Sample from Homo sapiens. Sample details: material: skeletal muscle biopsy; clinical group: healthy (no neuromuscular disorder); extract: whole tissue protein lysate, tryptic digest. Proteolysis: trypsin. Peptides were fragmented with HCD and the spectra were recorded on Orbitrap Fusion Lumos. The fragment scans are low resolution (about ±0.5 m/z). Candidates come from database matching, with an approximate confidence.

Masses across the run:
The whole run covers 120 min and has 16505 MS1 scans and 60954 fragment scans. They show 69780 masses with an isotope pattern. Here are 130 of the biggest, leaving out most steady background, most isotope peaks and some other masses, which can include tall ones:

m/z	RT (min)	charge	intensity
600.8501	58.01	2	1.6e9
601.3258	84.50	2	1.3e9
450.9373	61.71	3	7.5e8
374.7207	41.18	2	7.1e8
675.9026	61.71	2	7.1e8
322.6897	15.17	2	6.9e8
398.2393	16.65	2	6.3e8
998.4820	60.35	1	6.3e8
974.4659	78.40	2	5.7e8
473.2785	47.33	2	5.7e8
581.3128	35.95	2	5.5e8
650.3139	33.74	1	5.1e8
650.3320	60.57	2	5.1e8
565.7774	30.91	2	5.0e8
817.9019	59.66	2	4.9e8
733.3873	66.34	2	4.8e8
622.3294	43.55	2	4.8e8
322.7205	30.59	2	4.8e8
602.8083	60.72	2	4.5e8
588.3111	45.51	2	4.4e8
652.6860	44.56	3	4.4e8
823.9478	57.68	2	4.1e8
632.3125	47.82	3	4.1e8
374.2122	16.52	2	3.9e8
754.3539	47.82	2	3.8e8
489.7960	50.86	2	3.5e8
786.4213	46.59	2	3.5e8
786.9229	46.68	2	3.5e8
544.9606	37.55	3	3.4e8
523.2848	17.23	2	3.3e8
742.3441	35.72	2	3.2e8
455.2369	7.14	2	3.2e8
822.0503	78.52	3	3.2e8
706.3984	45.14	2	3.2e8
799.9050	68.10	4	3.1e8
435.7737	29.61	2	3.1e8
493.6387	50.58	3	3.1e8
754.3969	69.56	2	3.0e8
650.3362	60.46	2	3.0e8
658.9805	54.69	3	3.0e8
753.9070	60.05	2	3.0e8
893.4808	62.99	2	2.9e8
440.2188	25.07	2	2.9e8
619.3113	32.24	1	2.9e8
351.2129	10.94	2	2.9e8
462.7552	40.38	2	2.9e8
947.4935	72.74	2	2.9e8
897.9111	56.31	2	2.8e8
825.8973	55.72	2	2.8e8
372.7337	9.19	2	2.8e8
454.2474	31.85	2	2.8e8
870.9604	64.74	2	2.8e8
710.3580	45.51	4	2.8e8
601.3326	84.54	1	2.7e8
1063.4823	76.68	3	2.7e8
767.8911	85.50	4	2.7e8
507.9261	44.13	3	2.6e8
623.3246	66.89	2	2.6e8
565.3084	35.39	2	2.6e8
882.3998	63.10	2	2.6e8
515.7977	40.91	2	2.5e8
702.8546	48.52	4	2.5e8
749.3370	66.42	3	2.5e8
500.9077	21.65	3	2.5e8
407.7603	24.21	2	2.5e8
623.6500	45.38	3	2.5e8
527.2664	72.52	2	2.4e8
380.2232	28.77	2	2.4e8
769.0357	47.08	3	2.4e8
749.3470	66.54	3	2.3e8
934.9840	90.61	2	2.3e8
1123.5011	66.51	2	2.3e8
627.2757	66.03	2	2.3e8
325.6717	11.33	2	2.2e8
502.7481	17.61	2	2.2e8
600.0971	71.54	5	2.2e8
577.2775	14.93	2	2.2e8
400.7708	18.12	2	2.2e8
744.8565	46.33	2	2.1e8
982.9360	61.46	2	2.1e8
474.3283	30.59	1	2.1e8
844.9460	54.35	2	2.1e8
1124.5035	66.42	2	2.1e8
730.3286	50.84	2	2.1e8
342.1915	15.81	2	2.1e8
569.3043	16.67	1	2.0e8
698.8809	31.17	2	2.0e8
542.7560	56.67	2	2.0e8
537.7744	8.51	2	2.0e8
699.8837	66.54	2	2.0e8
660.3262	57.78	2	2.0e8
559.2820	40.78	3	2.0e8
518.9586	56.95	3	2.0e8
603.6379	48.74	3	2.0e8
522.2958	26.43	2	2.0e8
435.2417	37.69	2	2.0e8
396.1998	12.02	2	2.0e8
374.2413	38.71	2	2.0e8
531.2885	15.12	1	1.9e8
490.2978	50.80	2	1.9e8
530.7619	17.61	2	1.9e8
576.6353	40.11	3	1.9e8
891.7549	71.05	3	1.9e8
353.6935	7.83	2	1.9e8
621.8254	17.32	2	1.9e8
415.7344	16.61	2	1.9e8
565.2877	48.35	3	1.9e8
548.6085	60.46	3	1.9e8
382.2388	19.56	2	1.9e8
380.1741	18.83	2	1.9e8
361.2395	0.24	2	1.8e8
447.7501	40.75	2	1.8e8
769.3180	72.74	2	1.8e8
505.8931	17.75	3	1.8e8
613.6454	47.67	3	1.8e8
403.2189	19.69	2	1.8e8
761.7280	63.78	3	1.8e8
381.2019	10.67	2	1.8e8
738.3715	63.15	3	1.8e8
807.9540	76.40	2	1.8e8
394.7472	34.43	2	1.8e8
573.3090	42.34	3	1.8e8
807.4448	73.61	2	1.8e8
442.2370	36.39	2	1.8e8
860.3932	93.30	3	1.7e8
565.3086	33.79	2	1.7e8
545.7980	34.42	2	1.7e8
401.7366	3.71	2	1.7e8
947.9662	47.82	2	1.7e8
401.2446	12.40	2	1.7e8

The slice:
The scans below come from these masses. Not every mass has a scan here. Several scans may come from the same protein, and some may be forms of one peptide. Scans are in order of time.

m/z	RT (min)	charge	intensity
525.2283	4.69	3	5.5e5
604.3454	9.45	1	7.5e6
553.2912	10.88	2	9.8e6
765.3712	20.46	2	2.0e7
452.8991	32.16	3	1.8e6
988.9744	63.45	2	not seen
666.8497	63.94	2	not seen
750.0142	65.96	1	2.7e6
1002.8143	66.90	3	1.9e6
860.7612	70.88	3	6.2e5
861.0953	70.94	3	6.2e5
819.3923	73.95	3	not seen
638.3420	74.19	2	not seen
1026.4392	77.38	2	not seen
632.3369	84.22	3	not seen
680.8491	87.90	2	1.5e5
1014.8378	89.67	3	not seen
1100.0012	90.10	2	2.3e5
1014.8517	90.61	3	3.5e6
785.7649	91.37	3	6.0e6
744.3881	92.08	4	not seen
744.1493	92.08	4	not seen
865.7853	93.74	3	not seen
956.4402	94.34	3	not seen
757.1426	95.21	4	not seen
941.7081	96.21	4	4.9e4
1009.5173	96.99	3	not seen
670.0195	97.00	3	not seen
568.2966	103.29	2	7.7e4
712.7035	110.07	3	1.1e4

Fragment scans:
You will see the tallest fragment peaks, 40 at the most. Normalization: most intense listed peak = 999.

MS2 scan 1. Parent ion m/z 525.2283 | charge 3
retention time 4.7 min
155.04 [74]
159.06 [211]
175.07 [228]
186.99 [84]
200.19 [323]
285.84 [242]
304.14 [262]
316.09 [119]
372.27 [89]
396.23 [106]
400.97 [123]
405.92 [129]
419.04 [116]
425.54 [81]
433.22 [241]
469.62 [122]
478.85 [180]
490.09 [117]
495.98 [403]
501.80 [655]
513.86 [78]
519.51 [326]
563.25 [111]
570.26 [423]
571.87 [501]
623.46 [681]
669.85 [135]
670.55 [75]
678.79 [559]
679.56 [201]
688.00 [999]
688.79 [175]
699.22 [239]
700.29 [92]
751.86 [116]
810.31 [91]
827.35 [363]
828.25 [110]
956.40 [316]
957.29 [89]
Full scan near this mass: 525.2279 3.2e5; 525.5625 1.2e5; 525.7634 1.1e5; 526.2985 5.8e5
Ranked matches:
- AKECWEQEHEER, firm
Protein: Troponin I, slow skeletal muscle (TNNI1, P19237)
Ion assignments:
155.04 [74] n/a
159.06 [211] imm(W)
175.07 [228] y1
186.99 [84] n/a
200.19 [323] b2
285.84 [242] y4++
304.14 [262] y2
316.09 [119] n/a
372.27 [89] n/a
396.23 [106] n/a
400.97 [123] n/a
405.92 [129] n/a
419.04 [116] n/a
425.54 [81] n/a
433.22 [241] y3
469.62 [122] n/a
478.85 [180] y7++
490.09 [117] n/a
495.98 [403] n/a
501.80 [655] y11+++
513.86 [78] n/a
519.51 [326] precursor-H2O+++
563.25 [111] n/a
570.26 [423] y4
571.87 [501] y8++
623.46 [681] y9++
669.85 [135] n/a
670.55 [75] n/a
678.79 [559] y10-H2O++
679.56 [201] n/a
688.00 [999] y10++
688.79 [175] n/a
699.22 [239] y5
700.29 [92] n/a
751.86 [116] y11++
810.31 [91] y6-NH3
827.35 [363] y6
828.25 [110] y6 M+1
956.40 [316] y7
957.29 [89] y7 M+1

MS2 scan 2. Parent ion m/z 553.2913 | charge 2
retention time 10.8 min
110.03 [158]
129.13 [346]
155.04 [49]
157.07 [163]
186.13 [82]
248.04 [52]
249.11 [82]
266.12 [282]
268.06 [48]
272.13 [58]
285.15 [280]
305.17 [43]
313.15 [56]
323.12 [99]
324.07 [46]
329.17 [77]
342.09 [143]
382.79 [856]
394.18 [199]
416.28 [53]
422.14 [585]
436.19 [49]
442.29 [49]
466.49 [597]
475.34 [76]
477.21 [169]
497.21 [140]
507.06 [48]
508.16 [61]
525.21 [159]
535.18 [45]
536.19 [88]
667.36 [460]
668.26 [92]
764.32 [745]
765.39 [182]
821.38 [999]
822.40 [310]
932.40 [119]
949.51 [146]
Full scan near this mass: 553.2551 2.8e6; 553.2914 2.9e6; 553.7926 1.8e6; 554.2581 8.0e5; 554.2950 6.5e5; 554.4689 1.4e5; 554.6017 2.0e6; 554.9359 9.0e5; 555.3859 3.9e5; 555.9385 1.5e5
Ranked matches: unidentified

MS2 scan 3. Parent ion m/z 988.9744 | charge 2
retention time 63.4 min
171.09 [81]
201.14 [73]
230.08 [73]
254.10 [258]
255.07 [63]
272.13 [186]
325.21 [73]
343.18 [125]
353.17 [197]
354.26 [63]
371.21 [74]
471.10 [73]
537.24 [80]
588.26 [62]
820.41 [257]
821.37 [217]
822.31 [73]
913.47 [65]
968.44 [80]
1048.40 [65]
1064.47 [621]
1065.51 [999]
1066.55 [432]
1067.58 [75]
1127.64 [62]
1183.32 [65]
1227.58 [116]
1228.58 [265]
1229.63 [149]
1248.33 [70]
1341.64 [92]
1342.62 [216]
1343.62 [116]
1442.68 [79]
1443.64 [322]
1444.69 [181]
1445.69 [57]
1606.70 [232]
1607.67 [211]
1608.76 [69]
Ranked matches:
- AVTVYTN[Deamidated]YPFPGETFNR, speculative
- AVTVYTNYPFPGETFN[Deamidated]R, speculative
Localization is not certain.
Protein: Glycogen debranching enzyme (AGL, P35573), if the peptide is right
Ion assignments for the leading candidate:
171.09 [81] b2
201.14 [73] n/a
230.08 [73] n/a
254.10 [258] b3-H2O
255.07 [63] n/a
272.13 [186] b3
325.21 [73] n/a
343.18 [125] a4
353.17 [197] b4-H2O
354.26 [63] b4-H2O M+1
371.21 [74] b4
471.10 [73] n/a
537.24 [80] y4
588.26 [62] n/a
820.41 [257] y7
821.37 [217] n/a
822.31 [73] n/a
913.47 [65] b8
968.44 [80] n/a
1048.40 [65] n/a
1064.47 [621] y9
1065.51 [999] n/a
1066.55 [432] n/a
1067.58 [75] n/a
1127.64 [62] n/a
1183.32 [65] n/a
1227.58 [116] y10
1228.58 [265] n/a
1229.63 [149] n/a
1248.33 [70] n/a
1341.64 [92] n/a
1342.62 [216] y11
1343.62 [116] y11 M+1
1442.68 [79] n/a
1443.64 [322] y12
1444.69 [181] y12 M+1
1445.69 [57] n/a
1606.70 [232] y13
1607.67 [211] y13 M+1
1608.76 [69] n/a

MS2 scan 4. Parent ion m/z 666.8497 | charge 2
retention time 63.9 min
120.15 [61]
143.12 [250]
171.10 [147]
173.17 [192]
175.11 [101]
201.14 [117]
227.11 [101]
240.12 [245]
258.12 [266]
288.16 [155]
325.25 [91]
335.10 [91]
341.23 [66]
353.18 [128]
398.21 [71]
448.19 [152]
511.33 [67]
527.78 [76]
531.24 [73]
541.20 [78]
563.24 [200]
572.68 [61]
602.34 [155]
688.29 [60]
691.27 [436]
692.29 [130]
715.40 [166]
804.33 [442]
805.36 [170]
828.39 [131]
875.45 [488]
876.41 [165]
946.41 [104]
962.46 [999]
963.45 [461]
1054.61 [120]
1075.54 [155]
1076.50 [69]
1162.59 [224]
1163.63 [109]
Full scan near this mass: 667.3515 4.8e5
Ranked matches:
- GLSLSALQDLC[Carbamidomethyl]R, firm
Protein: Troponin I, slow skeletal muscle (TNNI1, P19237)
Ion assignments:
120.15 [61] n/a
143.12 [250] a2
171.10 [147] b2
173.17 [192] n/a
175.11 [101] y1
201.14 [117] n/a
227.11 [101] n/a
240.12 [245] b3-H2O
258.12 [266] b3
288.16 [155] n/a
325.25 [91] n/a
335.10 [91] y2
341.23 [66] n/a
353.18 [128] b4-H2O
398.21 [71] n/a
448.19 [152] y3
511.33 [67] b6-H2O
527.78 [76] n/a
531.24 [73] n/a
541.20 [78] n/a
563.24 [200] y4
572.68 [61] y10-H2O++
602.34 [155] n/a
688.29 [60] n/a
691.27 [436] y5
692.29 [130] y5 M+1
715.40 [166] n/a
804.33 [442] y6
805.36 [170] y6 M+1
828.39 [131] n/a
875.45 [488] y7
876.41 [165] y7 M+1
946.41 [104] n/a
962.46 [999] y8
963.45 [461] y8 M+1
1054.61 [120] n/a
1075.54 [155] y9
1076.50 [69] y9 M+1
1162.59 [224] y10
1163.63 [109] y10 M+1

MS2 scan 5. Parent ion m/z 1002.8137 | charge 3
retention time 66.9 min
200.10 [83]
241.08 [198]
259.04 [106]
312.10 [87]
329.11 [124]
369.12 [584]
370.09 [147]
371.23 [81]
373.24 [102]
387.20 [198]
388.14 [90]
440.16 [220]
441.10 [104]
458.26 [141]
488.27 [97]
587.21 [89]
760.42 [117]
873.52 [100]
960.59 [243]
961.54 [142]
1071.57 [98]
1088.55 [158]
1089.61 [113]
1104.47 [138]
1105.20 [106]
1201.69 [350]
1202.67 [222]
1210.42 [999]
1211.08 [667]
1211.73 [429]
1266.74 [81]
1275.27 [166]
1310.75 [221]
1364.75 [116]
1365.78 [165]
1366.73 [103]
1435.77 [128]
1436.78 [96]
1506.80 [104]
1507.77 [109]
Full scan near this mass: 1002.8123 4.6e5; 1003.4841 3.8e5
Ranked matches:
- EEQAEPDGTEVADKAAYLT[Formyl]SLNSADLLK, fair
- EEQAEPDGTEVADKAAYLTS[Formyl]LNSADLLK, speculative
Localization is not certain.
Protein: Myosin-4 (MYH4, Q9Y623)
Ion assignments for the leading candidate:
200.10 [83] n/a
241.08 [198] b2-H2O
259.04 [106] b2
312.10 [87] n/a
329.11 [124] n/a
369.12 [584] b3-H2O
370.09 [147] b3-H2O M+1
371.23 [81] n/a
373.24 [102] y3
387.20 [198] b3
388.14 [90] n/a
440.16 [220] b4-H2O
441.10 [104] n/a
458.26 [141] b4
488.27 [97] y4
587.21 [89] b5
760.42 [117] y7
873.52 [100] y8
960.59 [243] y9
961.54 [142] y9 M+1
1071.57 [98] y10-H2O
1088.55 [158] n/a
1089.61 [113] y10
1104.47 [138] y21++
1105.20 [106] n/a
1201.69 [350] y23-H2O++
1202.67 [222] y11
1210.42 [999] y23++
1211.08 [667] n/a
1211.73 [429] n/a
1266.74 [81] n/a
1275.27 [166] y24++
1310.75 [221] y25++
1364.75 [116] n/a
1365.78 [165] y12
1366.73 [103] y12 M+1
1435.77 [128] n/a
1436.78 [96] y13
1506.80 [104] n/a
1507.77 [109] y14

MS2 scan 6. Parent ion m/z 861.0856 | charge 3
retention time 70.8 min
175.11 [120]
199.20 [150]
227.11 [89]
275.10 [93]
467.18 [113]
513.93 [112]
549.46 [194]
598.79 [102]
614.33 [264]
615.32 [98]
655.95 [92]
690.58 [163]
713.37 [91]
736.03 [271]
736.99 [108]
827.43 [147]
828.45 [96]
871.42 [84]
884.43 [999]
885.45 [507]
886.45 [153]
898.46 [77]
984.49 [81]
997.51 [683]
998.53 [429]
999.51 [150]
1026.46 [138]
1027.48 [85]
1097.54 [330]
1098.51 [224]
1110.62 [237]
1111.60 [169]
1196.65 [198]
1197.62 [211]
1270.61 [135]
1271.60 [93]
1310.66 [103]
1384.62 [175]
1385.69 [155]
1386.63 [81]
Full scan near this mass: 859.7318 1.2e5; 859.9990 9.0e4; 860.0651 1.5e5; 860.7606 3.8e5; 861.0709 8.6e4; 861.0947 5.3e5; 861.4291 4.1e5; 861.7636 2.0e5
Ranked matches:
- LINYHQEQAVNC[Carbamidomethyl]LLGN[Deamidated]VFYER, fair
- LINYHQEQAVNC[Carbamidomethyl]LLGNVFYER selected as M+1, speculative
- LINYHQEQAVN[Deamidated]C[Carbamidomethyl]LLGNVFYER, speculative
Protein: Glycogen debranching enzyme (AGL, P35573)
Ion assignments for the leading candidate:
175.11 [120] y1
199.20 [150] a2
227.11 [89] b2
275.10 [93] n/a
467.18 [113] y3
513.93 [112] b8++
549.46 [194] b9++
598.79 [102] b10++
614.33 [264] y4
615.32 [98] y4 M+1
655.95 [92] b11++
690.58 [163] n/a
713.37 [91] y5
736.03 [271] b12++
736.99 [108] n/a
827.43 [147] n/a
828.45 [96] y6
871.42 [84] n/a
884.43 [999] n/a
885.45 [507] y7
886.45 [153] y7 M+1
898.46 [77] b7
984.49 [81] b17++
997.51 [683] n/a
998.53 [429] y8
999.51 [150] y8 M+1
1026.46 [138] b8
1027.48 [85] b8 M+1
1097.54 [330] b9
1098.51 [224] b9 M+1
1110.62 [237] n/a
1111.60 [169] y9
1196.65 [198] b10
1197.62 [211] n/a
1270.61 [135] n/a
1271.60 [93] n/a
1310.66 [103] b11
1384.62 [175] n/a
1385.69 [155] n/a
1386.63 [81] n/a

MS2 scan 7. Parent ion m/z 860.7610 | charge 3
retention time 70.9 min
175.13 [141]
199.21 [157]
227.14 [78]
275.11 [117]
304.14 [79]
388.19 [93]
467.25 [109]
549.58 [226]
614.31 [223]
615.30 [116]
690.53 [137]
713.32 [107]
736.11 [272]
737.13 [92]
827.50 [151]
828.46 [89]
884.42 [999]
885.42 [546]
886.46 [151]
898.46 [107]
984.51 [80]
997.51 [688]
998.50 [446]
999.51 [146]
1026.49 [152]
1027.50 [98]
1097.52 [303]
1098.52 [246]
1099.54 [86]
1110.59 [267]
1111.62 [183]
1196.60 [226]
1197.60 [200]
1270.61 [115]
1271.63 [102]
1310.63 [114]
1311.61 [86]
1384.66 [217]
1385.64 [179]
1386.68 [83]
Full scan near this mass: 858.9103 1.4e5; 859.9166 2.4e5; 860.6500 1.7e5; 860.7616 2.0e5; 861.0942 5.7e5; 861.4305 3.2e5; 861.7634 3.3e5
Ranked matches:
- LINYHQEQAVNC[Carbamidomethyl]LLGNVFYER, firm
Protein: Glycogen debranching enzyme (AGL, P35573)
Ion assignments:
175.13 [141] y1
199.21 [157] a2
227.14 [78] b2
275.11 [117] n/a
304.14 [79] y2
388.19 [93] n/a
467.25 [109] y3
549.58 [226] b9++
614.31 [223] y4
615.30 [116] y4 M+1
690.53 [137] n/a
713.32 [107] y5
736.11 [272] b12++
737.13 [92] n/a
827.50 [151] y6
828.46 [89] y6 M+1
884.42 [999] y7
885.42 [546] y7 M+1
886.46 [151] n/a
898.46 [107] b7
984.51 [80] n/a
997.51 [688] y8
998.50 [446] y8 M+1
999.51 [146] n/a
1026.49 [152] b8
1027.50 [98] b8 M+1
1097.52 [303] b9
1098.52 [246] b9 M+1
1099.54 [86] n/a
1110.59 [267] y9
1111.62 [183] y9 M+1
1196.60 [226] b10
1197.60 [200] b10 M+1
1270.61 [115] y10
1271.63 [102] y10 M+1
1310.63 [114] b11
1311.61 [86] b11 M+1
1384.66 [217] y11
1385.64 [179] y11 M+1
1386.68 [83] n/a

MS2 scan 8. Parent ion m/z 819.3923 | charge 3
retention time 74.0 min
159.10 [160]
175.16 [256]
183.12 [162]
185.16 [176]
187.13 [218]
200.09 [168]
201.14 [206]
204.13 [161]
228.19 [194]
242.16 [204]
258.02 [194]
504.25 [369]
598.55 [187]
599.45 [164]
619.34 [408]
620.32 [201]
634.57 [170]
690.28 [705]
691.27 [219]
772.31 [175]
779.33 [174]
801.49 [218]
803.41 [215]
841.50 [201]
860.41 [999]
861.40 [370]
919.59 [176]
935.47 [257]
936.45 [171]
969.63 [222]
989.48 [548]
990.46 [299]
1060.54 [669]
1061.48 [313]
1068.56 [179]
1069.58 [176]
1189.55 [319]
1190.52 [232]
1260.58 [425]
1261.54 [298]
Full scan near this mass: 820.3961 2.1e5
Ranked matches:
- EKNDLQLQVQAEADALADAEER, good
Protein: Myosin-4 (MYH4, Q9Y623)
Ion assignments:
159.10 [160] n/a
175.16 [256] y1
183.12 [162] n/a
185.16 [176] n/a
187.13 [218] n/a
200.09 [168] n/a
201.14 [206] n/a
204.13 [161] n/a
228.19 [194] n/a
242.16 [204] n/a
258.02 [194] n/a
504.25 [369] y4
598.55 [187] n/a
599.45 [164] n/a
619.34 [408] y5
620.32 [201] y5 M+1
634.57 [170] b11++
690.28 [705] y6
691.27 [219] y6 M+1
772.31 [175] n/a
779.33 [174] n/a
801.49 [218] n/a
803.41 [215] y7
841.50 [201] b7
860.41 [999] n/a
861.40 [370] n/a
919.59 [176] b17++
935.47 [257] n/a
936.45 [171] n/a
969.63 [222] b8
989.48 [548] y9
990.46 [299] y9 M+1
1060.54 [669] y10
1061.48 [313] y10 M+1
1068.56 [179] b9
1069.58 [176] n/a
1189.55 [319] y11
1190.52 [232] y11 M+1
1260.58 [425] y12
1261.54 [298] y12 M+1

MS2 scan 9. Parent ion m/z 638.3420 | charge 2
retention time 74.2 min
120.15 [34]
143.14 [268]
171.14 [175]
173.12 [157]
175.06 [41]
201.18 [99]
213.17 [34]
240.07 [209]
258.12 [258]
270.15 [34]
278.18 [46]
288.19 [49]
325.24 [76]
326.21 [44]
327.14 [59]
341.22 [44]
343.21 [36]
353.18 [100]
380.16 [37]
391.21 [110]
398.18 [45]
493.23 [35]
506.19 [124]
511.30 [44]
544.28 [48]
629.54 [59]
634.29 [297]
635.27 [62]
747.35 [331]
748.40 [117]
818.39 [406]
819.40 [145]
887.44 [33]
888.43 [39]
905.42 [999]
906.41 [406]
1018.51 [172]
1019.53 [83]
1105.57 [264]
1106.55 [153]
Compared with scan 4, this peptide measures about 57.02 Da lighter. The peaks in common include scan 4's b2, b3 and y1. Shifted by that mass: scan 4's y2 to 278.18, y3 to 391.21, y4 to 506.19, y5 to 634.29, y6 to 747.35.
Ranked matches:
- GLSLSALQDLCR, firm
Protein: Troponin I, slow skeletal muscle (TNNI1, P19237)
Ion assignments:
120.15 [34] n/a
143.14 [268] a2
171.14 [175] b2
173.12 [157] n/a
175.06 [41] y1
201.18 [99] n/a
213.17 [34] n/a
240.07 [209] b3-H2O
258.12 [258] b3
270.15 [34] n/a
278.18 [46] y2
288.19 [49] n/a
325.24 [76] n/a
326.21 [44] n/a
327.14 [59] n/a
341.22 [44] n/a
343.21 [36] a4
353.18 [100] b4-H2O
380.16 [37] n/a
391.21 [110] y3
398.18 [45] n/a
493.23 [35] n/a
506.19 [124] y4
511.30 [44] b6-H2O
544.28 [48] y10-H2O++
629.54 [59] precursor-H2O++
634.29 [297] y5
635.27 [62] y5 M+1
747.35 [331] y6
748.40 [117] y6 M+1
818.39 [406] y7
819.40 [145] y7 M+1
887.44 [33] y8-H2O
888.43 [39] y8-NH3
905.42 [999] y8
906.41 [406] y8 M+1
1018.51 [172] y9
1019.53 [83] y9 M+1
1105.57 [264] y10
1106.55 [153] y10 M+1

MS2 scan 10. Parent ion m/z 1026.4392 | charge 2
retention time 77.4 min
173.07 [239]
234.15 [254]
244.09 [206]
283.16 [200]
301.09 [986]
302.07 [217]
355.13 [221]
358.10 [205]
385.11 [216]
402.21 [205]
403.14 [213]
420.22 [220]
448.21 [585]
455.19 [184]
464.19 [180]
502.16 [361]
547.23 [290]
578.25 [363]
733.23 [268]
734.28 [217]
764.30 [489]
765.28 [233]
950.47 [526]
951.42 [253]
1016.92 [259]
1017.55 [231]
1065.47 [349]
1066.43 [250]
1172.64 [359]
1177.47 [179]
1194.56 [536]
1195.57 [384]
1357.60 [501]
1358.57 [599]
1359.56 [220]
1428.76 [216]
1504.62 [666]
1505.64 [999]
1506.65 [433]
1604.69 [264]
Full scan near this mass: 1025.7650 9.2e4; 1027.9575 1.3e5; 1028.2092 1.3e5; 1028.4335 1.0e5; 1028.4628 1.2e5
Ranked matches: unassigned

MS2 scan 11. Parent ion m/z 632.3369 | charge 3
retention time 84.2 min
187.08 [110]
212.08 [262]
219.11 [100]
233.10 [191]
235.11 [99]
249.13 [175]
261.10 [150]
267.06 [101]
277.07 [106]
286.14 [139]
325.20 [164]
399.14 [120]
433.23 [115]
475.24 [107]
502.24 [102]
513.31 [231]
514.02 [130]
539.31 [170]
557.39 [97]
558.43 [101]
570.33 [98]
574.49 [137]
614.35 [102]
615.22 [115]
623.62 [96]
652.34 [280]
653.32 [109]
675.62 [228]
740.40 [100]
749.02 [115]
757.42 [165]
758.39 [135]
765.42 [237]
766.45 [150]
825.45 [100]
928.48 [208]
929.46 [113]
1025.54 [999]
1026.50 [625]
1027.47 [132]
Ranked matches:
- LGLDFPNLPYLID[Dehydrated]GTHK, tentative
- LGLDFPNLPYLIDGT[Dehydrated]HK, speculative
Localization is not certain.
Protein: Glutathione S-transferase Mu 2 (GSTM2, P28161)
Ion assignments for the leading candidate:
187.08 [110] n/a
212.08 [262] n/a
219.11 [100] n/a
233.10 [191] n/a
235.11 [99] n/a
249.13 [175] n/a
261.10 [150] n/a
267.06 [101] n/a
277.07 [106] n/a
286.14 [139] n/a
325.20 [164] n/a
399.14 [120] b4
433.23 [115] n/a
475.24 [107] b9-H2O++
502.24 [102] n/a
513.31 [231] y9++
514.02 [130] n/a
539.31 [170] y5
557.39 [97] n/a
558.43 [101] n/a
570.33 [98] n/a
574.49 [137] n/a
614.35 [102] n/a
615.22 [115] n/a
623.62 [96] n/a
652.34 [280] y6
653.32 [109] y6 M+1
675.62 [228] y12++
740.40 [100] n/a
749.02 [115] y13++
757.42 [165] b7
758.39 [135] n/a
765.42 [237] y7
766.45 [150] y7 M+1
825.45 [100] n/a
928.48 [208] y8
929.46 [113] y8 M+1
1025.54 [999] y9
1026.50 [625] y9 M+1
1027.47 [132] n/a

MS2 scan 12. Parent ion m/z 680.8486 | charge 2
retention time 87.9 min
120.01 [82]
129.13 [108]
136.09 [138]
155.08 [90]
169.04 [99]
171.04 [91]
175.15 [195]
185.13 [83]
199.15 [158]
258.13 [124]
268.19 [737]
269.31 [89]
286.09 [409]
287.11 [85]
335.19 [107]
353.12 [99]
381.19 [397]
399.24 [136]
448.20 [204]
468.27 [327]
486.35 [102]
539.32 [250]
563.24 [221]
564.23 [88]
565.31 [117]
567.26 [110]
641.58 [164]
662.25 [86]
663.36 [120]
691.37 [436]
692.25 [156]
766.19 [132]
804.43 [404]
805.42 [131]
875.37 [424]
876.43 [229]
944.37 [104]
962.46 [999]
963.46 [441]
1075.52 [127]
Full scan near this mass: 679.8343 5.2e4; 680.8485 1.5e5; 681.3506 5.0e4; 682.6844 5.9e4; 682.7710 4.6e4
Compared with scan 4, the neutral mass is about 28.00 Da heavier. Shared peaks include that scan's y2, y3, y4, y5, y6, y7, y8 and y9. Moved by the same mass: scan 4's b2 to 199.15, b3 to 286.09.
Ranked matches:
- [Formyl]-GLSLSALQDLC[Carbamidomethyl]R, good
Protein: Troponin I, slow skeletal muscle (TNNI1, P19237)
Ion assignments:
120.01 [82] n/a
129.13 [108] n/a
136.09 [138] n/a
155.08 [90] n/a
169.04 [99] n/a
171.04 [91] a2
175.15 [195] y1
185.13 [83] n/a
199.15 [158] b2
258.13 [124] a3
268.19 [737] b3-H2O
269.31 [89] n/a
286.09 [409] b3
287.11 [85] n/a
335.19 [107] y2
353.12 [99] n/a
381.19 [397] b4-H2O
399.24 [136] b4
448.20 [204] y3
468.27 [327] b5-H2O
486.35 [102] b5
539.32 [250] b6-H2O
563.24 [221] y4
564.23 [88] y4 M+1
565.31 [117] n/a
567.26 [110] n/a
641.58 [164] n/a
662.25 [86] n/a
663.36 [120] n/a
691.37 [436] y5
692.25 [156] y5 M+1
766.19 [132] n/a
804.43 [404] y6
805.42 [131] y6 M+1
875.37 [424] y7
876.43 [229] y7 M+1
944.37 [104] y8-H2O
962.46 [999] y8
963.46 [441] y8 M+1
1075.52 [127] y9

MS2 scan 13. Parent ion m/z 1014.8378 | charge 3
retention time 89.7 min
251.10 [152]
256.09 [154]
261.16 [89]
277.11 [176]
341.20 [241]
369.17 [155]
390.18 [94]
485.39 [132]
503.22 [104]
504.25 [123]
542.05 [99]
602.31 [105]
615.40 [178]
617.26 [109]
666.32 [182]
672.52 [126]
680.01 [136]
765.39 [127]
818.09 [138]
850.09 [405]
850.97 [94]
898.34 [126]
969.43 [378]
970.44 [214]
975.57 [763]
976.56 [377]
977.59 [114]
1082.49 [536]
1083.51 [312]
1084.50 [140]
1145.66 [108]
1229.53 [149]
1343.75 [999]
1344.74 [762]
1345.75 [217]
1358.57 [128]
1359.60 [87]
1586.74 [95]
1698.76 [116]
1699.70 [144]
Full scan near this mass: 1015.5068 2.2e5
Ranked matches:
- HLEGMSDQAIM[Oxidation]ELN[Deamidated]LPTGIPIVYELNK, fair
- HLEGMSDQAIM[Oxidation]ELNLPTGIPIVYELNK selected as M+1, speculative
Protein: Phosphoglycerate mutase 2 (PGAM2, P15259)
Ion assignments for the leading candidate:
251.10 [152] b2
256.09 [154] n/a
261.16 [89] y2
277.11 [176] n/a
341.20 [241] n/a
369.17 [155] n/a
390.18 [94] n/a
485.39 [132] b9++
503.22 [104] y4
504.25 [123] n/a
542.05 [99] b10++
602.31 [105] n/a
615.40 [178] b11++
617.26 [109] n/a
666.32 [182] y5
672.52 [126] y12++
680.01 [136] b12++
765.39 [127] y6
818.09 [138] n/a
850.09 [405] b15++
850.97 [94] n/a
898.34 [126] b8
969.43 [378] b9
970.44 [214] b9 M+1
975.57 [763] y8
976.56 [377] y8 M+1
977.59 [114] n/a
1082.49 [536] b10
1083.51 [312] b10 M+1
1084.50 [140] n/a
1145.66 [108] y10
1229.53 [149] b11
1343.75 [999] y12
1344.74 [762] y12 M+1
1345.75 [217] n/a
1358.57 [128] b12
1359.60 [87] b12 M+1
1586.74 [95] b14
1698.76 [116] n/a
1699.70 [144] b15

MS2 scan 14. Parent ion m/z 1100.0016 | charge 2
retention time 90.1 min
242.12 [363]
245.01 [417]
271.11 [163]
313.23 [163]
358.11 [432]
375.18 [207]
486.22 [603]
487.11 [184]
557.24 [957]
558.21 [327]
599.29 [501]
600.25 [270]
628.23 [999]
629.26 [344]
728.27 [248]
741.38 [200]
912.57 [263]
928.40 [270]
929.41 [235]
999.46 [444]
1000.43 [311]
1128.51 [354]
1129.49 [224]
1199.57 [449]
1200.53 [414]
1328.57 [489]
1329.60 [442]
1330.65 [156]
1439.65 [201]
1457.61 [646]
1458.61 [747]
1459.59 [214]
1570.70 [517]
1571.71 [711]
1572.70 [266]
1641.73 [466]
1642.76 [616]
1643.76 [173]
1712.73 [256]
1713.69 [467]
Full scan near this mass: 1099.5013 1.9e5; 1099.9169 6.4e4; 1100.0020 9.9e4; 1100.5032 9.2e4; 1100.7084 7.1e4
Ranked matches: not identified

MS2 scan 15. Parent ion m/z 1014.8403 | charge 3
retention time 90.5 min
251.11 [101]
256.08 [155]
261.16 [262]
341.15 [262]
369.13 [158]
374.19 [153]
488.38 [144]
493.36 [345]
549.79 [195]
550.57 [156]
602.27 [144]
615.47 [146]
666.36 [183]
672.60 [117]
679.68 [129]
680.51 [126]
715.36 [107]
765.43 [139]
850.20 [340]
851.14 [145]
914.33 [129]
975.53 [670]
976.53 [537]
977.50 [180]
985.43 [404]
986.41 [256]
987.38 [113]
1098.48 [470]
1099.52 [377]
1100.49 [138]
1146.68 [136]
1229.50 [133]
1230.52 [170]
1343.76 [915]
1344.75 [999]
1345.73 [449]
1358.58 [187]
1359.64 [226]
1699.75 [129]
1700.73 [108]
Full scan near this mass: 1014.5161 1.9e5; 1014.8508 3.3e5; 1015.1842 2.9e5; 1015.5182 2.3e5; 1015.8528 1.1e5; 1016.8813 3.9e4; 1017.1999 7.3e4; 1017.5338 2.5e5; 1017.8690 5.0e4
Ranked matches:
- HLEGM[Oxidation]SDQAIMELN[Deamidated]LPTGIPIVYELNK, fair
- HLEGM[Oxidation]SDQAIMELNLPTGIPIVYELNK selected as M+1, speculative
Deamidation and a 13C precursor both add about 1 Da.
Protein: Phosphoglycerate mutase 2 (PGAM2, P15259), if the peptide is right
Ion assignments for the leading candidate:
251.11 [101] b2
256.08 [155] n/a
261.16 [262] y2
341.15 [262] n/a
369.13 [158] n/a
374.19 [153] y3
488.38 [144] y8++
493.36 [345] b9++
549.79 [195] b10++
550.57 [156] n/a
602.27 [144] n/a
615.47 [146] b11++
666.36 [183] y5
672.60 [117] y12++
679.68 [129] b12++
680.51 [126] n/a
715.36 [107] n/a
765.43 [139] y6
850.20 [340] b15++
851.14 [145] n/a
914.33 [129] b8
975.53 [670] y8
976.53 [537] n/a
977.50 [180] n/a
985.43 [404] b9
986.41 [256] b9 M+1
987.38 [113] n/a
1098.48 [470] b10
1099.52 [377] b10 M+1
1100.49 [138] n/a
1146.68 [136] n/a
1229.50 [133] b11
1230.52 [170] y22++
1343.76 [915] y12
1344.75 [999] n/a
1345.73 [449] n/a
1358.58 [187] b12
1359.64 [226] n/a
1699.75 [129] b15
1700.73 [108] b15 M+1

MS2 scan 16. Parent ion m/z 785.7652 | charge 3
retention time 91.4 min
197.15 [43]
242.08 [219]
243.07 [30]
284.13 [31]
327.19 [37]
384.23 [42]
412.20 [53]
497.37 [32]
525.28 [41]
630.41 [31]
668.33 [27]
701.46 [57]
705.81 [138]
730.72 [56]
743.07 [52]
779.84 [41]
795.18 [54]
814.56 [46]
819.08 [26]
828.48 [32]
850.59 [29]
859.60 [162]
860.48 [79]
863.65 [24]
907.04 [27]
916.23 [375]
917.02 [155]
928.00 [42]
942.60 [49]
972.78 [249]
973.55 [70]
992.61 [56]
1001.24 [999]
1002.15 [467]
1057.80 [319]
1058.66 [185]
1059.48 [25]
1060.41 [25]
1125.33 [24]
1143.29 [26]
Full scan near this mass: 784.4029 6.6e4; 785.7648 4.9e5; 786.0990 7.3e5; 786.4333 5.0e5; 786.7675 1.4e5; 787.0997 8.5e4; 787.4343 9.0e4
Ranked matches:
- AGLLGTLEEM[Oxidation]RD[Dehydrated]EKLAQLITR, speculative
- AGLLGT[Dehydrated]LEEM[Oxidation]RDEKLAQLITR, speculative
- AGLLGTLEE[Dehydrated]M[Oxidation]RDEKLAQLITR, speculative
- AGLLGTLEEM[Oxidation]RDE[Dehydrated]KLAQLITR, speculative
Localization is not certain.
Protein: Myosin-4 (MYH4, Q9Y623), if the peptide is right
Ion assignments for the leading candidate:
197.15 [43] n/a
242.08 [219] b3
243.07 [30] n/a
284.13 [31] n/a
327.19 [37] a4
384.23 [42] n/a
412.20 [53] b5
497.37 [32] n/a
525.28 [41] n/a
630.41 [31] y5
668.33 [27] n/a
701.46 [57] y6
705.81 [138] y18+++
730.72 [56] n/a
743.07 [52] n/a
779.84 [41] n/a
795.18 [54] n/a
814.56 [46] y7
819.08 [26] b15-H2O++
828.48 [32] n/a
850.59 [29] n/a
859.60 [162] n/a
860.48 [79] n/a
863.65 [24] b16++
907.04 [27] n/a
916.23 [375] n/a
917.02 [155] n/a
928.00 [42] n/a
942.60 [49] y8
972.78 [249] y16++
973.55 [70] n/a
992.61 [56] n/a
1001.24 [999] y17++
1002.15 [467] n/a
1057.80 [319] y18++
1058.66 [185] n/a
1059.48 [25] n/a
1060.41 [25] n/a
1125.33 [24] n/a
1143.29 [26] n/a

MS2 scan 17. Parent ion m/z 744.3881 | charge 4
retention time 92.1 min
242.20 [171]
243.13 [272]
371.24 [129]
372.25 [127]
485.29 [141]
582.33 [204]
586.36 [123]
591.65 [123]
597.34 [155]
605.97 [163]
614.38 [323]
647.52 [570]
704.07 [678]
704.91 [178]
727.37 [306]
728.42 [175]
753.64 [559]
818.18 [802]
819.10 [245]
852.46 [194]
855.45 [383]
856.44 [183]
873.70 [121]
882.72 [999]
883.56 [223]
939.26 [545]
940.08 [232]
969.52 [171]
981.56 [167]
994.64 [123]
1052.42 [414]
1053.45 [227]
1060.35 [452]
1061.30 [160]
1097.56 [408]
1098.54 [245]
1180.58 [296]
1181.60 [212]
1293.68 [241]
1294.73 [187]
Ranked matches:
- KLEDQLQGGQLEEVILQAEHELNLAR selected as M+1, tentative
- KLEDQLQGGQLEEVILQ[Deamidated]AEHELNLAR, speculative
- KLEDQLQGGQ[Deamidated]LEEVILQAEHELNLAR, speculative
Protein: NADH dehydrogenase [ubiquinone] 1 alpha subcomplex subunit 5 (NDUFA5, Q16718), if the peptide is right
Ion assignments for the leading candidate:
242.20 [171] b2
243.13 [272] n/a
371.24 [129] b3
372.25 [127] n/a
485.29 [141] b9++
582.33 [204] n/a
586.36 [123] y5
591.65 [123] n/a
597.34 [155] n/a
605.97 [163] b11++
614.38 [323] b5
647.52 [570] y11++
704.07 [678] y12++
704.91 [178] n/a
727.37 [306] b6
728.42 [175] b6 M+1
753.64 [559] y13++
818.18 [802] y14++
819.10 [245] n/a
852.46 [194] y7
855.45 [383] b7
856.44 [183] b7 M+1
873.70 [121] y15-H2O++
882.72 [999] y15++
883.56 [223] n/a
939.26 [545] y16++
940.08 [232] n/a
969.52 [171] b9
981.56 [167] y8
994.64 [123] n/a
1052.42 [414] y9
1053.45 [227] y9 M+1
1060.35 [452] y19++
1061.30 [160] n/a
1097.56 [408] b10
1098.54 [245] b10 M+1
1180.58 [296] y10
1181.60 [212] y10 M+1
1293.68 [241] y11
1294.73 [187] y11 M+1

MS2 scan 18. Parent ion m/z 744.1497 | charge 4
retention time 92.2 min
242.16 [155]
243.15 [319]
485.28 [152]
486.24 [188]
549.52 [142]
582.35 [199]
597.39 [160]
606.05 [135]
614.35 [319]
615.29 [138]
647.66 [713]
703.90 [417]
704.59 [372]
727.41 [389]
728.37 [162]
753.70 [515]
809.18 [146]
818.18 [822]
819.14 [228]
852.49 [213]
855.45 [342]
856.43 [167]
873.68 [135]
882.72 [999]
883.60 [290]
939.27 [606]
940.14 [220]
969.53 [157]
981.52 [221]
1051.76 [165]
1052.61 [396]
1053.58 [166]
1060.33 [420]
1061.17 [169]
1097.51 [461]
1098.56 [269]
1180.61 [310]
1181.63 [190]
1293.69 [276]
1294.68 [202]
Ranked matches:
- KLEDQLQGGQLEEVILQAEHELNLAR, firm
Protein: NADH dehydrogenase [ubiquinone] 1 alpha subcomplex subunit 5 (NDUFA5, Q16718)
Ion assignments:
242.16 [155] b2
243.15 [319] n/a
485.28 [152] b9++
486.24 [188] b4
549.52 [142] b10++
582.35 [199] n/a
597.39 [160] n/a
606.05 [135] b11++
614.35 [319] b5
615.29 [138] b5 M+1
647.66 [713] n/a
703.90 [417] y12++
704.59 [372] n/a
727.41 [389] b6
728.37 [162] b6 M+1
753.70 [515] y13++
809.18 [146] y14-H2O++
818.18 [822] y14++
819.14 [228] n/a
852.49 [213] y7
855.45 [342] b7
856.43 [167] b7 M+1
873.68 [135] y15-H2O++
882.72 [999] y15++
883.60 [290] n/a
939.27 [606] y16++
940.14 [220] n/a
969.53 [157] b9
981.52 [221] y8
1051.76 [165] n/a
1052.61 [396] y9
1053.58 [166] y9 M+1
1060.33 [420] y19++
1061.17 [169] n/a
1097.51 [461] b10
1098.56 [269] b10 M+1
1180.61 [310] y10
1181.63 [190] y10 M+1
1293.69 [276] y11
1294.68 [202] y11 M+1

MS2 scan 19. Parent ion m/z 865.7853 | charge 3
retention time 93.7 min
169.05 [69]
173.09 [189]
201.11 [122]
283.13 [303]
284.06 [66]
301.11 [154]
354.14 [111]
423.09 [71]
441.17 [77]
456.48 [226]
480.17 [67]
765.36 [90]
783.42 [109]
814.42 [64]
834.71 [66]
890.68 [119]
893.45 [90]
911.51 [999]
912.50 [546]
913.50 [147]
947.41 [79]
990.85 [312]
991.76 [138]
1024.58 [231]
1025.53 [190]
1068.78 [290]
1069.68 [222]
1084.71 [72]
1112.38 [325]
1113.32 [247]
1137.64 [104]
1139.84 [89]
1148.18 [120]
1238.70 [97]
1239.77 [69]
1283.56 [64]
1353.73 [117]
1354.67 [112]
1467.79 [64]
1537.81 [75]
Ranked matches: none found

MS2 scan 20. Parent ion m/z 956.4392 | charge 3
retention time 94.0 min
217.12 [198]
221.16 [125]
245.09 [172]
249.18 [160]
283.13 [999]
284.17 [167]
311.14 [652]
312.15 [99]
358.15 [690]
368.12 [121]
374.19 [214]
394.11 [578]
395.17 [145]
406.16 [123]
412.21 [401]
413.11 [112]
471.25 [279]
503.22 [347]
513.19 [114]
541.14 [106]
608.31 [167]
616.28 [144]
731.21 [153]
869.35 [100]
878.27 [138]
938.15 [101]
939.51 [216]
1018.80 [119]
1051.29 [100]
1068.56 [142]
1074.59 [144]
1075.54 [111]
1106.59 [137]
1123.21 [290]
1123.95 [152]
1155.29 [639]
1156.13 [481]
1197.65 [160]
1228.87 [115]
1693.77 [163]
Ranked matches:
- YFTFPFEEIDFSM[Oxidation]EESMIHLPNK, firm
Protein: Glycogen debranching enzyme (AGL, P35573)
Ion assignments:
217.12 [198] n/a
221.16 [125] n/a
245.09 [172] n/a
249.18 [160] n/a
283.13 [999] a2
284.17 [167] n/a
311.14 [652] b2
312.15 [99] n/a
358.15 [690] y3
368.12 [121] n/a
374.19 [214] n/a
394.11 [578] b3-H2O
395.17 [145] b3-H2O M+1
406.16 [123] n/a
412.21 [401] b3
413.11 [112] b3 M+1
471.25 [279] y4
503.22 [347] n/a
513.19 [114] n/a
541.14 [106] n/a
608.31 [167] y5
616.28 [144] n/a
731.21 [153] n/a
869.35 [100] n/a
878.27 [138] n/a
938.15 [101] n/a
939.51 [216] y8
1018.80 [119] n/a
1051.29 [100] n/a
1068.56 [142] y9
1074.59 [144] n/a
1075.54 [111] n/a
1106.59 [137] y18++
1123.21 [290] n/a
1123.95 [152] n/a
1155.29 [639] y19++
1156.13 [481] n/a
1197.65 [160] y10
1228.87 [115] y20++
1693.77 [163] y14

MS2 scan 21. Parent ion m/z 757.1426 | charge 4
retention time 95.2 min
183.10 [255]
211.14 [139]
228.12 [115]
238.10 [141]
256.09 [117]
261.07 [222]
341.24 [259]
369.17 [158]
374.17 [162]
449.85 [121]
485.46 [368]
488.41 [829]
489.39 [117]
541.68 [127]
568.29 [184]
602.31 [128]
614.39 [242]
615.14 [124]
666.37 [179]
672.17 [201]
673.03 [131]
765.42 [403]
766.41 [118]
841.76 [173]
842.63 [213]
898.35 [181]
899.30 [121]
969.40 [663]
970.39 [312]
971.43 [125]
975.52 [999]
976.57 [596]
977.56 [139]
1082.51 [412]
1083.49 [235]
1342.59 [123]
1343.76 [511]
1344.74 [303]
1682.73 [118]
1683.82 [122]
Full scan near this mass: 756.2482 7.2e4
Ranked matches:
- HLEGMSDQAIMELNLPTGIPIVYELNK, good
Protein: Phosphoglycerate mutase 2 (PGAM2, P15259)
Ion assignments:
183.10 [255] n/a
211.14 [139] n/a
228.12 [115] n/a
238.10 [141] n/a
256.09 [117] n/a
261.07 [222] y2
341.24 [259] n/a
369.17 [158] n/a
374.17 [162] y3
449.85 [121] b8++
485.46 [368] b9++
488.41 [829] y8++
489.39 [117] n/a
541.68 [127] b10++
568.29 [184] b5
602.31 [128] n/a
614.39 [242] n/a
615.14 [124] n/a
666.37 [179] y5
672.17 [201] b12++ or y12++
673.03 [131] n/a
765.42 [403] y6
766.41 [118] y6 M+1
841.76 [173] b15++
842.63 [213] y15++
898.35 [181] b8
899.30 [121] b8 M+1
969.40 [663] b9
970.39 [312] b9 M+1
971.43 [125] n/a
975.52 [999] y8
976.57 [596] y8 M+1
977.56 [139] n/a
1082.51 [412] b10
1083.49 [235] b10 M+1
1342.59 [123] b12
1343.76 [511] y12
1344.74 [303] y12 M+1
1682.73 [118] b15
1683.82 [122] b15 M+1

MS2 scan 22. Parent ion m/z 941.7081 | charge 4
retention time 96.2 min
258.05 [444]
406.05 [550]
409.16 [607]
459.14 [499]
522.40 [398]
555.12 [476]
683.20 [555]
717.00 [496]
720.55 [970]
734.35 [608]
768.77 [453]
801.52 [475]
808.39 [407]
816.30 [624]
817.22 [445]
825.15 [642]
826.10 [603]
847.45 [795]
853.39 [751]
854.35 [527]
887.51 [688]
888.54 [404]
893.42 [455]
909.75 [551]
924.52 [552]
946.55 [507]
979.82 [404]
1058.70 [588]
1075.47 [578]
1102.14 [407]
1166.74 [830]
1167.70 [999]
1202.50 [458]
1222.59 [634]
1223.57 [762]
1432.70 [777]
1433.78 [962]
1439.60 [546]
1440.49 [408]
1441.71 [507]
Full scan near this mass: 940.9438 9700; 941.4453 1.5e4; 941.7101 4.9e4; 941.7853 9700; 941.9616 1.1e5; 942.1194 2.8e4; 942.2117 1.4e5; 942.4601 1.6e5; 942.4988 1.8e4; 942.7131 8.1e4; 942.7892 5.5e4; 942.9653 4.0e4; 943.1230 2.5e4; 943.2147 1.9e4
Ranked matches:
- CPVSRM[Oxidation]YPTDDSAPLPAGTLDQPLFEVIQEAMQK, tentative
- CP[Oxidation]VSRMYPTDDSAPLPAGTLDQPLFEVIQEAMQK, speculative
- CPVSRMYP[Oxidation]TDDSAPLPAGTLDQPLFEVIQEAMQK, speculative
- CPVSRMYPTDDSAP[Oxidation]LPAGTLDQPLFEVIQEAMQK, speculative
Localization is not certain.
Protein: Glycogen debranching enzyme (AGL, P35573)
Ion assignments for the leading candidate:
258.05 [444] n/a
406.05 [550] n/a
409.16 [607] n/a
459.14 [499] n/a
522.40 [398] n/a
555.12 [476] n/a
683.20 [555] n/a
717.00 [496] y12++
720.55 [970] b13++
734.35 [608] y6
768.77 [453] b14++
801.52 [475] n/a
808.39 [407] n/a
816.30 [624] n/a
817.22 [445] n/a
825.15 [642] n/a
826.10 [603] n/a
847.45 [795] y7
853.39 [751] b7
854.35 [527] b7 M+1
887.51 [688] n/a
888.54 [404] n/a
893.42 [455] n/a
909.75 [551] b17++
924.52 [552] n/a
946.55 [507] y8
979.82 [404] n/a
1058.70 [588] n/a
1075.47 [578] y9
1102.14 [407] n/a
1166.74 [830] b22++
1167.70 [999] n/a
1202.50 [458] n/a
1222.59 [634] y10
1223.57 [762] n/a
1432.70 [777] y12
1433.78 [962] n/a
1439.60 [546] b13
1440.49 [408] b13 M+1
1441.71 [507] n/a

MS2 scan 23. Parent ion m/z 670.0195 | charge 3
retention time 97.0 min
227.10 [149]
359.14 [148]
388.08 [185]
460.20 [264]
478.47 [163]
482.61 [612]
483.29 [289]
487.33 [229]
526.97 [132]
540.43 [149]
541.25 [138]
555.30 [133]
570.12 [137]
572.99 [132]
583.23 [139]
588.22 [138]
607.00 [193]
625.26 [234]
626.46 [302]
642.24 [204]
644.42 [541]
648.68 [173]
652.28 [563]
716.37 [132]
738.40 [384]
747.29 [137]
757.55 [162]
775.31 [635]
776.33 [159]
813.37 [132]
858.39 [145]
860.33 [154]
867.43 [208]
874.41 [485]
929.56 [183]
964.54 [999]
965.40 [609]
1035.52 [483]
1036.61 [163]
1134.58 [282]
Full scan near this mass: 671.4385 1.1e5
Ranked matches:
- PNFTIAMVVAPELFTTEK, firm
Protein: Glycogen debranching enzyme (AGL, P35573)
Ion assignments:
227.10 [149] n/a
359.14 [148] b3
388.08 [185] n/a
460.20 [264] b4
478.47 [163] n/a
482.61 [612] n/a
483.29 [289] n/a
487.33 [229] b9++
526.97 [132] n/a
540.43 [149] n/a
541.25 [138] n/a
555.30 [133] b5-H2O
570.12 [137] n/a
572.99 [132] n/a
583.23 [139] n/a
588.22 [138] n/a
607.00 [193] n/a
625.26 [234] y5
626.46 [302] n/a
642.24 [204] n/a
644.42 [541] b6
648.68 [173] n/a
652.28 [563] n/a
716.37 [132] n/a
738.40 [384] y6
747.29 [137] n/a
757.55 [162] n/a
775.31 [635] b7 or y14++
776.33 [159] n/a
813.37 [132] n/a
858.39 [145] n/a
860.33 [154] n/a
867.43 [208] y7
874.41 [485] b8
929.56 [183] n/a
964.54 [999] y8
965.40 [609] y8 M+1
1035.52 [483] y9
1036.61 [163] y9 M+1
1134.58 [282] y10

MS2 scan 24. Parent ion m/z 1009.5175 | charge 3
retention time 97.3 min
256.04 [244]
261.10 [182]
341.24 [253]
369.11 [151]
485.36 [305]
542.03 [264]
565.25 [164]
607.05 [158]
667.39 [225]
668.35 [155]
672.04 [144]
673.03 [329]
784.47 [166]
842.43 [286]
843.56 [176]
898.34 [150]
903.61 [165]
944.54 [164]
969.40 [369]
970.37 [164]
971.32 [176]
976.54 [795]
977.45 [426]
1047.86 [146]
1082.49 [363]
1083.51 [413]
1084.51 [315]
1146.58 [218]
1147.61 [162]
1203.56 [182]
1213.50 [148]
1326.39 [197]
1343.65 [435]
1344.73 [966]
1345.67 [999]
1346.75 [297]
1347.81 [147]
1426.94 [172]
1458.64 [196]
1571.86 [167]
Against scan 21, this peptide measures about 0.99 Da heavier. Recurring here: that scan's b8, b9, b9++, b10 and b10++.
Ranked matches:
- HLEGMSDQAIMELNLPTGIPIVYELN[Deamidated]K, tentative
Protein: Phosphoglycerate mutase 2 (PGAM2, P15259), if the peptide is right
Ion assignments:
256.04 [244] n/a
261.10 [182] n/a
341.24 [253] n/a
369.11 [151] n/a
485.36 [305] b9++
542.03 [264] b10++
565.25 [164] n/a
607.05 [158] n/a
667.39 [225] y5
668.35 [155] n/a
672.04 [144] b12++
673.03 [329] y12++
784.47 [166] n/a
842.43 [286] n/a
843.56 [176] n/a
898.34 [150] b8
903.61 [165] n/a
944.54 [164] n/a
969.40 [369] b9
970.37 [164] b9 M+1
971.32 [176] n/a
976.54 [795] y8
977.45 [426] y8 M+1
1047.86 [146] n/a
1082.49 [363] b10
1083.51 [413] n/a
1084.51 [315] n/a
1146.58 [218] y10
1147.61 [162] y10 M+1
1203.56 [182] n/a
1213.50 [148] b11
1326.39 [197] n/a
1343.65 [435] n/a
1344.73 [966] y12
1345.67 [999] y12 M+1
1346.75 [297] n/a
1347.81 [147] n/a
1426.94 [172] n/a
1458.64 [196] n/a
1571.86 [167] y14

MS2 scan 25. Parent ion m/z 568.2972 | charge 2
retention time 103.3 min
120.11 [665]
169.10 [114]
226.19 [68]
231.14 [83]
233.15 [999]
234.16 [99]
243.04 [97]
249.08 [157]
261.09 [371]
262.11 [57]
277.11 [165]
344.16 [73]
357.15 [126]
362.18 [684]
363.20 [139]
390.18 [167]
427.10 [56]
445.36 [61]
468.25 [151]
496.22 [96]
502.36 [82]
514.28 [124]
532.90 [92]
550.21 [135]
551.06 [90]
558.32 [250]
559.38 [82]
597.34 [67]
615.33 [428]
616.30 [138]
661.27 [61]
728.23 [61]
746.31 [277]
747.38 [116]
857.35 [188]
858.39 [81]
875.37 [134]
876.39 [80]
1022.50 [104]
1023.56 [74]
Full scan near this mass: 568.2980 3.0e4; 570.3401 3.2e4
Ranked matches:
- IFEMGPVFT[Dehydrated]L, speculative
Protein: Cytochrome c oxidase subunit 2 (MT-CO2, P00403), if the peptide is right
Ion assignments:
120.11 [665] imm(F)
169.10 [114] n/a
226.19 [68] n/a
231.14 [83] n/a
233.15 [999] a2
234.16 [99] n/a
243.04 [97] b2-H2O
249.08 [157] n/a
261.09 [371] b2
262.11 [57] n/a
277.11 [165] n/a
344.16 [73] y3-H2O
357.15 [126] n/a
362.18 [684] y3 or a3
363.20 [139] n/a
390.18 [167] b3
427.10 [56] n/a
445.36 [61] n/a
468.25 [151] n/a
496.22 [96] n/a
502.36 [82] n/a
514.28 [124] n/a
532.90 [92] n/a
550.21 [135] a5
551.06 [90] n/a
558.32 [250] y5
559.38 [82] n/a
597.34 [67] y6-H2O
615.33 [428] y6
616.30 [138] y6 M+1
661.27 [61] n/a
728.23 [61] y7-H2O
746.31 [277] y7
747.38 [116] y7 M+1
857.35 [188] y8-H2O
858.39 [81] y8-H2O M+1
875.37 [134] y8
876.39 [80] y8 M+1
1022.50 [104] y9
1023.56 [74] y9 M+1

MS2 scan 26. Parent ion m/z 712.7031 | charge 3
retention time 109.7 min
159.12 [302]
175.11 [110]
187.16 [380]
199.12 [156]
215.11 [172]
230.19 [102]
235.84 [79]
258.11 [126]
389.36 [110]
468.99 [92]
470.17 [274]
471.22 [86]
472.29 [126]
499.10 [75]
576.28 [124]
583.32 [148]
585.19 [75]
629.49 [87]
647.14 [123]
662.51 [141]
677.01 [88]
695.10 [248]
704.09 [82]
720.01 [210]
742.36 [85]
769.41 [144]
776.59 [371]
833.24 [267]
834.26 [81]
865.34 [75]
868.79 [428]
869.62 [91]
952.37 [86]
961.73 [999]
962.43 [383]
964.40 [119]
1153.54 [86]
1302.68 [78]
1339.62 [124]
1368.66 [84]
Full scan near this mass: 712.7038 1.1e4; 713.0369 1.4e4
Ranked matches:
- TLWAILDGTDQMWLPVVR and a sodium ion in place of a proton (+21.982 Da), position not fixed by the fragments, good
Protein: Phosphoglycerate mutase 2 (PGAM2, P15259)
Ion assignments:
159.12 [302] imm(W)
175.11 [110] y1
187.16 [380] a2 or y3++
199.12 [156] n/a
215.11 [172] b2
230.19 [102] n/a
235.84 [79] y4++
258.11 [126] n/a
389.36 [110] n/a
468.99 [92] n/a
470.17 [274] y4
471.22 [86] y4 M+1
472.29 [126] b4
499.10 [75] n/a
576.28 [124] n/a
583.32 [148] y5
585.19 [75] b5
629.49 [87] n/a
647.14 [123] n/a
662.51 [141] n/a
677.01 [88] n/a
695.10 [248] n/a
704.09 [82] n/a
720.01 [210] y12++
742.36 [85] n/a
769.41 [144] y6
776.59 [371] y13++
833.24 [267] y14++
834.26 [81] n/a
865.34 [75] n/a
868.79 [428] y15++
869.62 [91] n/a
952.37 [86] n/a
961.73 [999] y16++
962.43 [383] n/a
964.40 [119] n/a
1153.54 [86] n/a
1302.68 [78] n/a
1339.62 [124] n/a
1368.66 [84] n/a

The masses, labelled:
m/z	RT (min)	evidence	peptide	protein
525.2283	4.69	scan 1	AKECWEQEHEER	TNNI1
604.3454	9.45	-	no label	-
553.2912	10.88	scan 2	no label	-
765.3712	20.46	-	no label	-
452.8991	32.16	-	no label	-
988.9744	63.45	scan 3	AVTVYTN[Deamidated]YPFPGETFNR (only a guess)	AGL, if the peptide is right
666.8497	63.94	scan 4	GLSLSALQDLC[Carbamidomethyl]R	TNNI1
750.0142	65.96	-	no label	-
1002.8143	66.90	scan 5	EEQAEPDGTEVADKAAYLT[Formyl]SLNSADLLK (site uncertain)	MYH4
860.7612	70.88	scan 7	LINYHQEQAVNC[Carbamidomethyl]LLGNVFYER	AGL
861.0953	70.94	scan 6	LINYHQEQAVNC[Carbamidomethyl]LLGN[Deamidated]VFYER (modification uncertain)	AGL
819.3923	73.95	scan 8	EKNDLQLQVQAEADALADAEER	MYH4
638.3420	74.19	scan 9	GLSLSALQDLCR	TNNI1
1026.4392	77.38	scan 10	no label	-
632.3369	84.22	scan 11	LGLDFPNLPYLID[Dehydrated]GTHK (site uncertain)	GSTM2
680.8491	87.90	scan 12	[Formyl]-GLSLSALQDLC[Carbamidomethyl]R	TNNI1
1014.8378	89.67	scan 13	HLEGMSDQAIM[Oxidation]ELN[Deamidated]LPTGIPIVYELNK (modification uncertain)	PGAM2
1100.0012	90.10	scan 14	no label	-
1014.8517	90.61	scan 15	HLEGM[Oxidation]SDQAIMELN[Deamidated]LPTGIPIVYELNK (uncertain)	PGAM2, if the peptide is right
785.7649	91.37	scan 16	AGLLGTLEEM[Oxidation]RD[Dehydrated]EKLAQLITR (only a guess)	MYH4, if the peptide is right
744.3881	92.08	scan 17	KLEDQLQGGQLEEVILQAEHELNLAR selected as M+1 (only a guess)	NDUFA5, if the peptide is right
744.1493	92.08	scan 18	KLEDQLQGGQLEEVILQAEHELNLAR	NDUFA5
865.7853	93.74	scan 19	no label	-
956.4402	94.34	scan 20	YFTFPFEEIDFSM[Oxidation]EESMIHLPNK	AGL
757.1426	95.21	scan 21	HLEGMSDQAIMELNLPTGIPIVYELNK	PGAM2
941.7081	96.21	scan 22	CPVSRM[Oxidation]YPTDDSAPLPAGTLDQPLFEVIQEAMQK (site uncertain)	AGL
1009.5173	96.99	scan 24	HLEGMSDQAIMELNLPTGIPIVYELN[Deamidated]K (uncertain)	PGAM2, if the peptide is right
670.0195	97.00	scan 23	PNFTIAMVVAPELFTTEK	AGL
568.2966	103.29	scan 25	IFEMGPVFT[Dehydrated]L (only a guess)	MT-CO2, if the peptide is right
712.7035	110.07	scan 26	TLWAILDGTDQMWLPVVR plus a sodium ion in place of a proton (+21.982 Da), site not determined	PGAM2

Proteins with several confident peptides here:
- Scans 1, 4, 9 and 12: 2 peptides of Troponin I, slow skeletal muscle (TNNI1, P19237). These scans cover residues 26-37 and 56-67 of its 187 residues.
- Scans 5 and 8: 2 peptides of Myosin-4 (MYH4, Q9Y623). These scans cover residues 373-400 and 887-908 of its 1939 residues. Scan 16 may belong here too.
- Scans 6, 7, 20, 22 and 23: 4 peptides of Glycogen debranching enzyme (AGL, P35573). These scans cover residues 388-408, 429-451, 1177-1210 and 1379-1396 of its 1532 residues. Scan 3 may belong here too.
- Scans 13, 21 and 26: 2 peptides of Phosphoglycerate mutase 2 (PGAM2, P15259). These scans cover residues 66-83 and 196-222 of its 253 residues. Scans 15 and 24 may belong here too.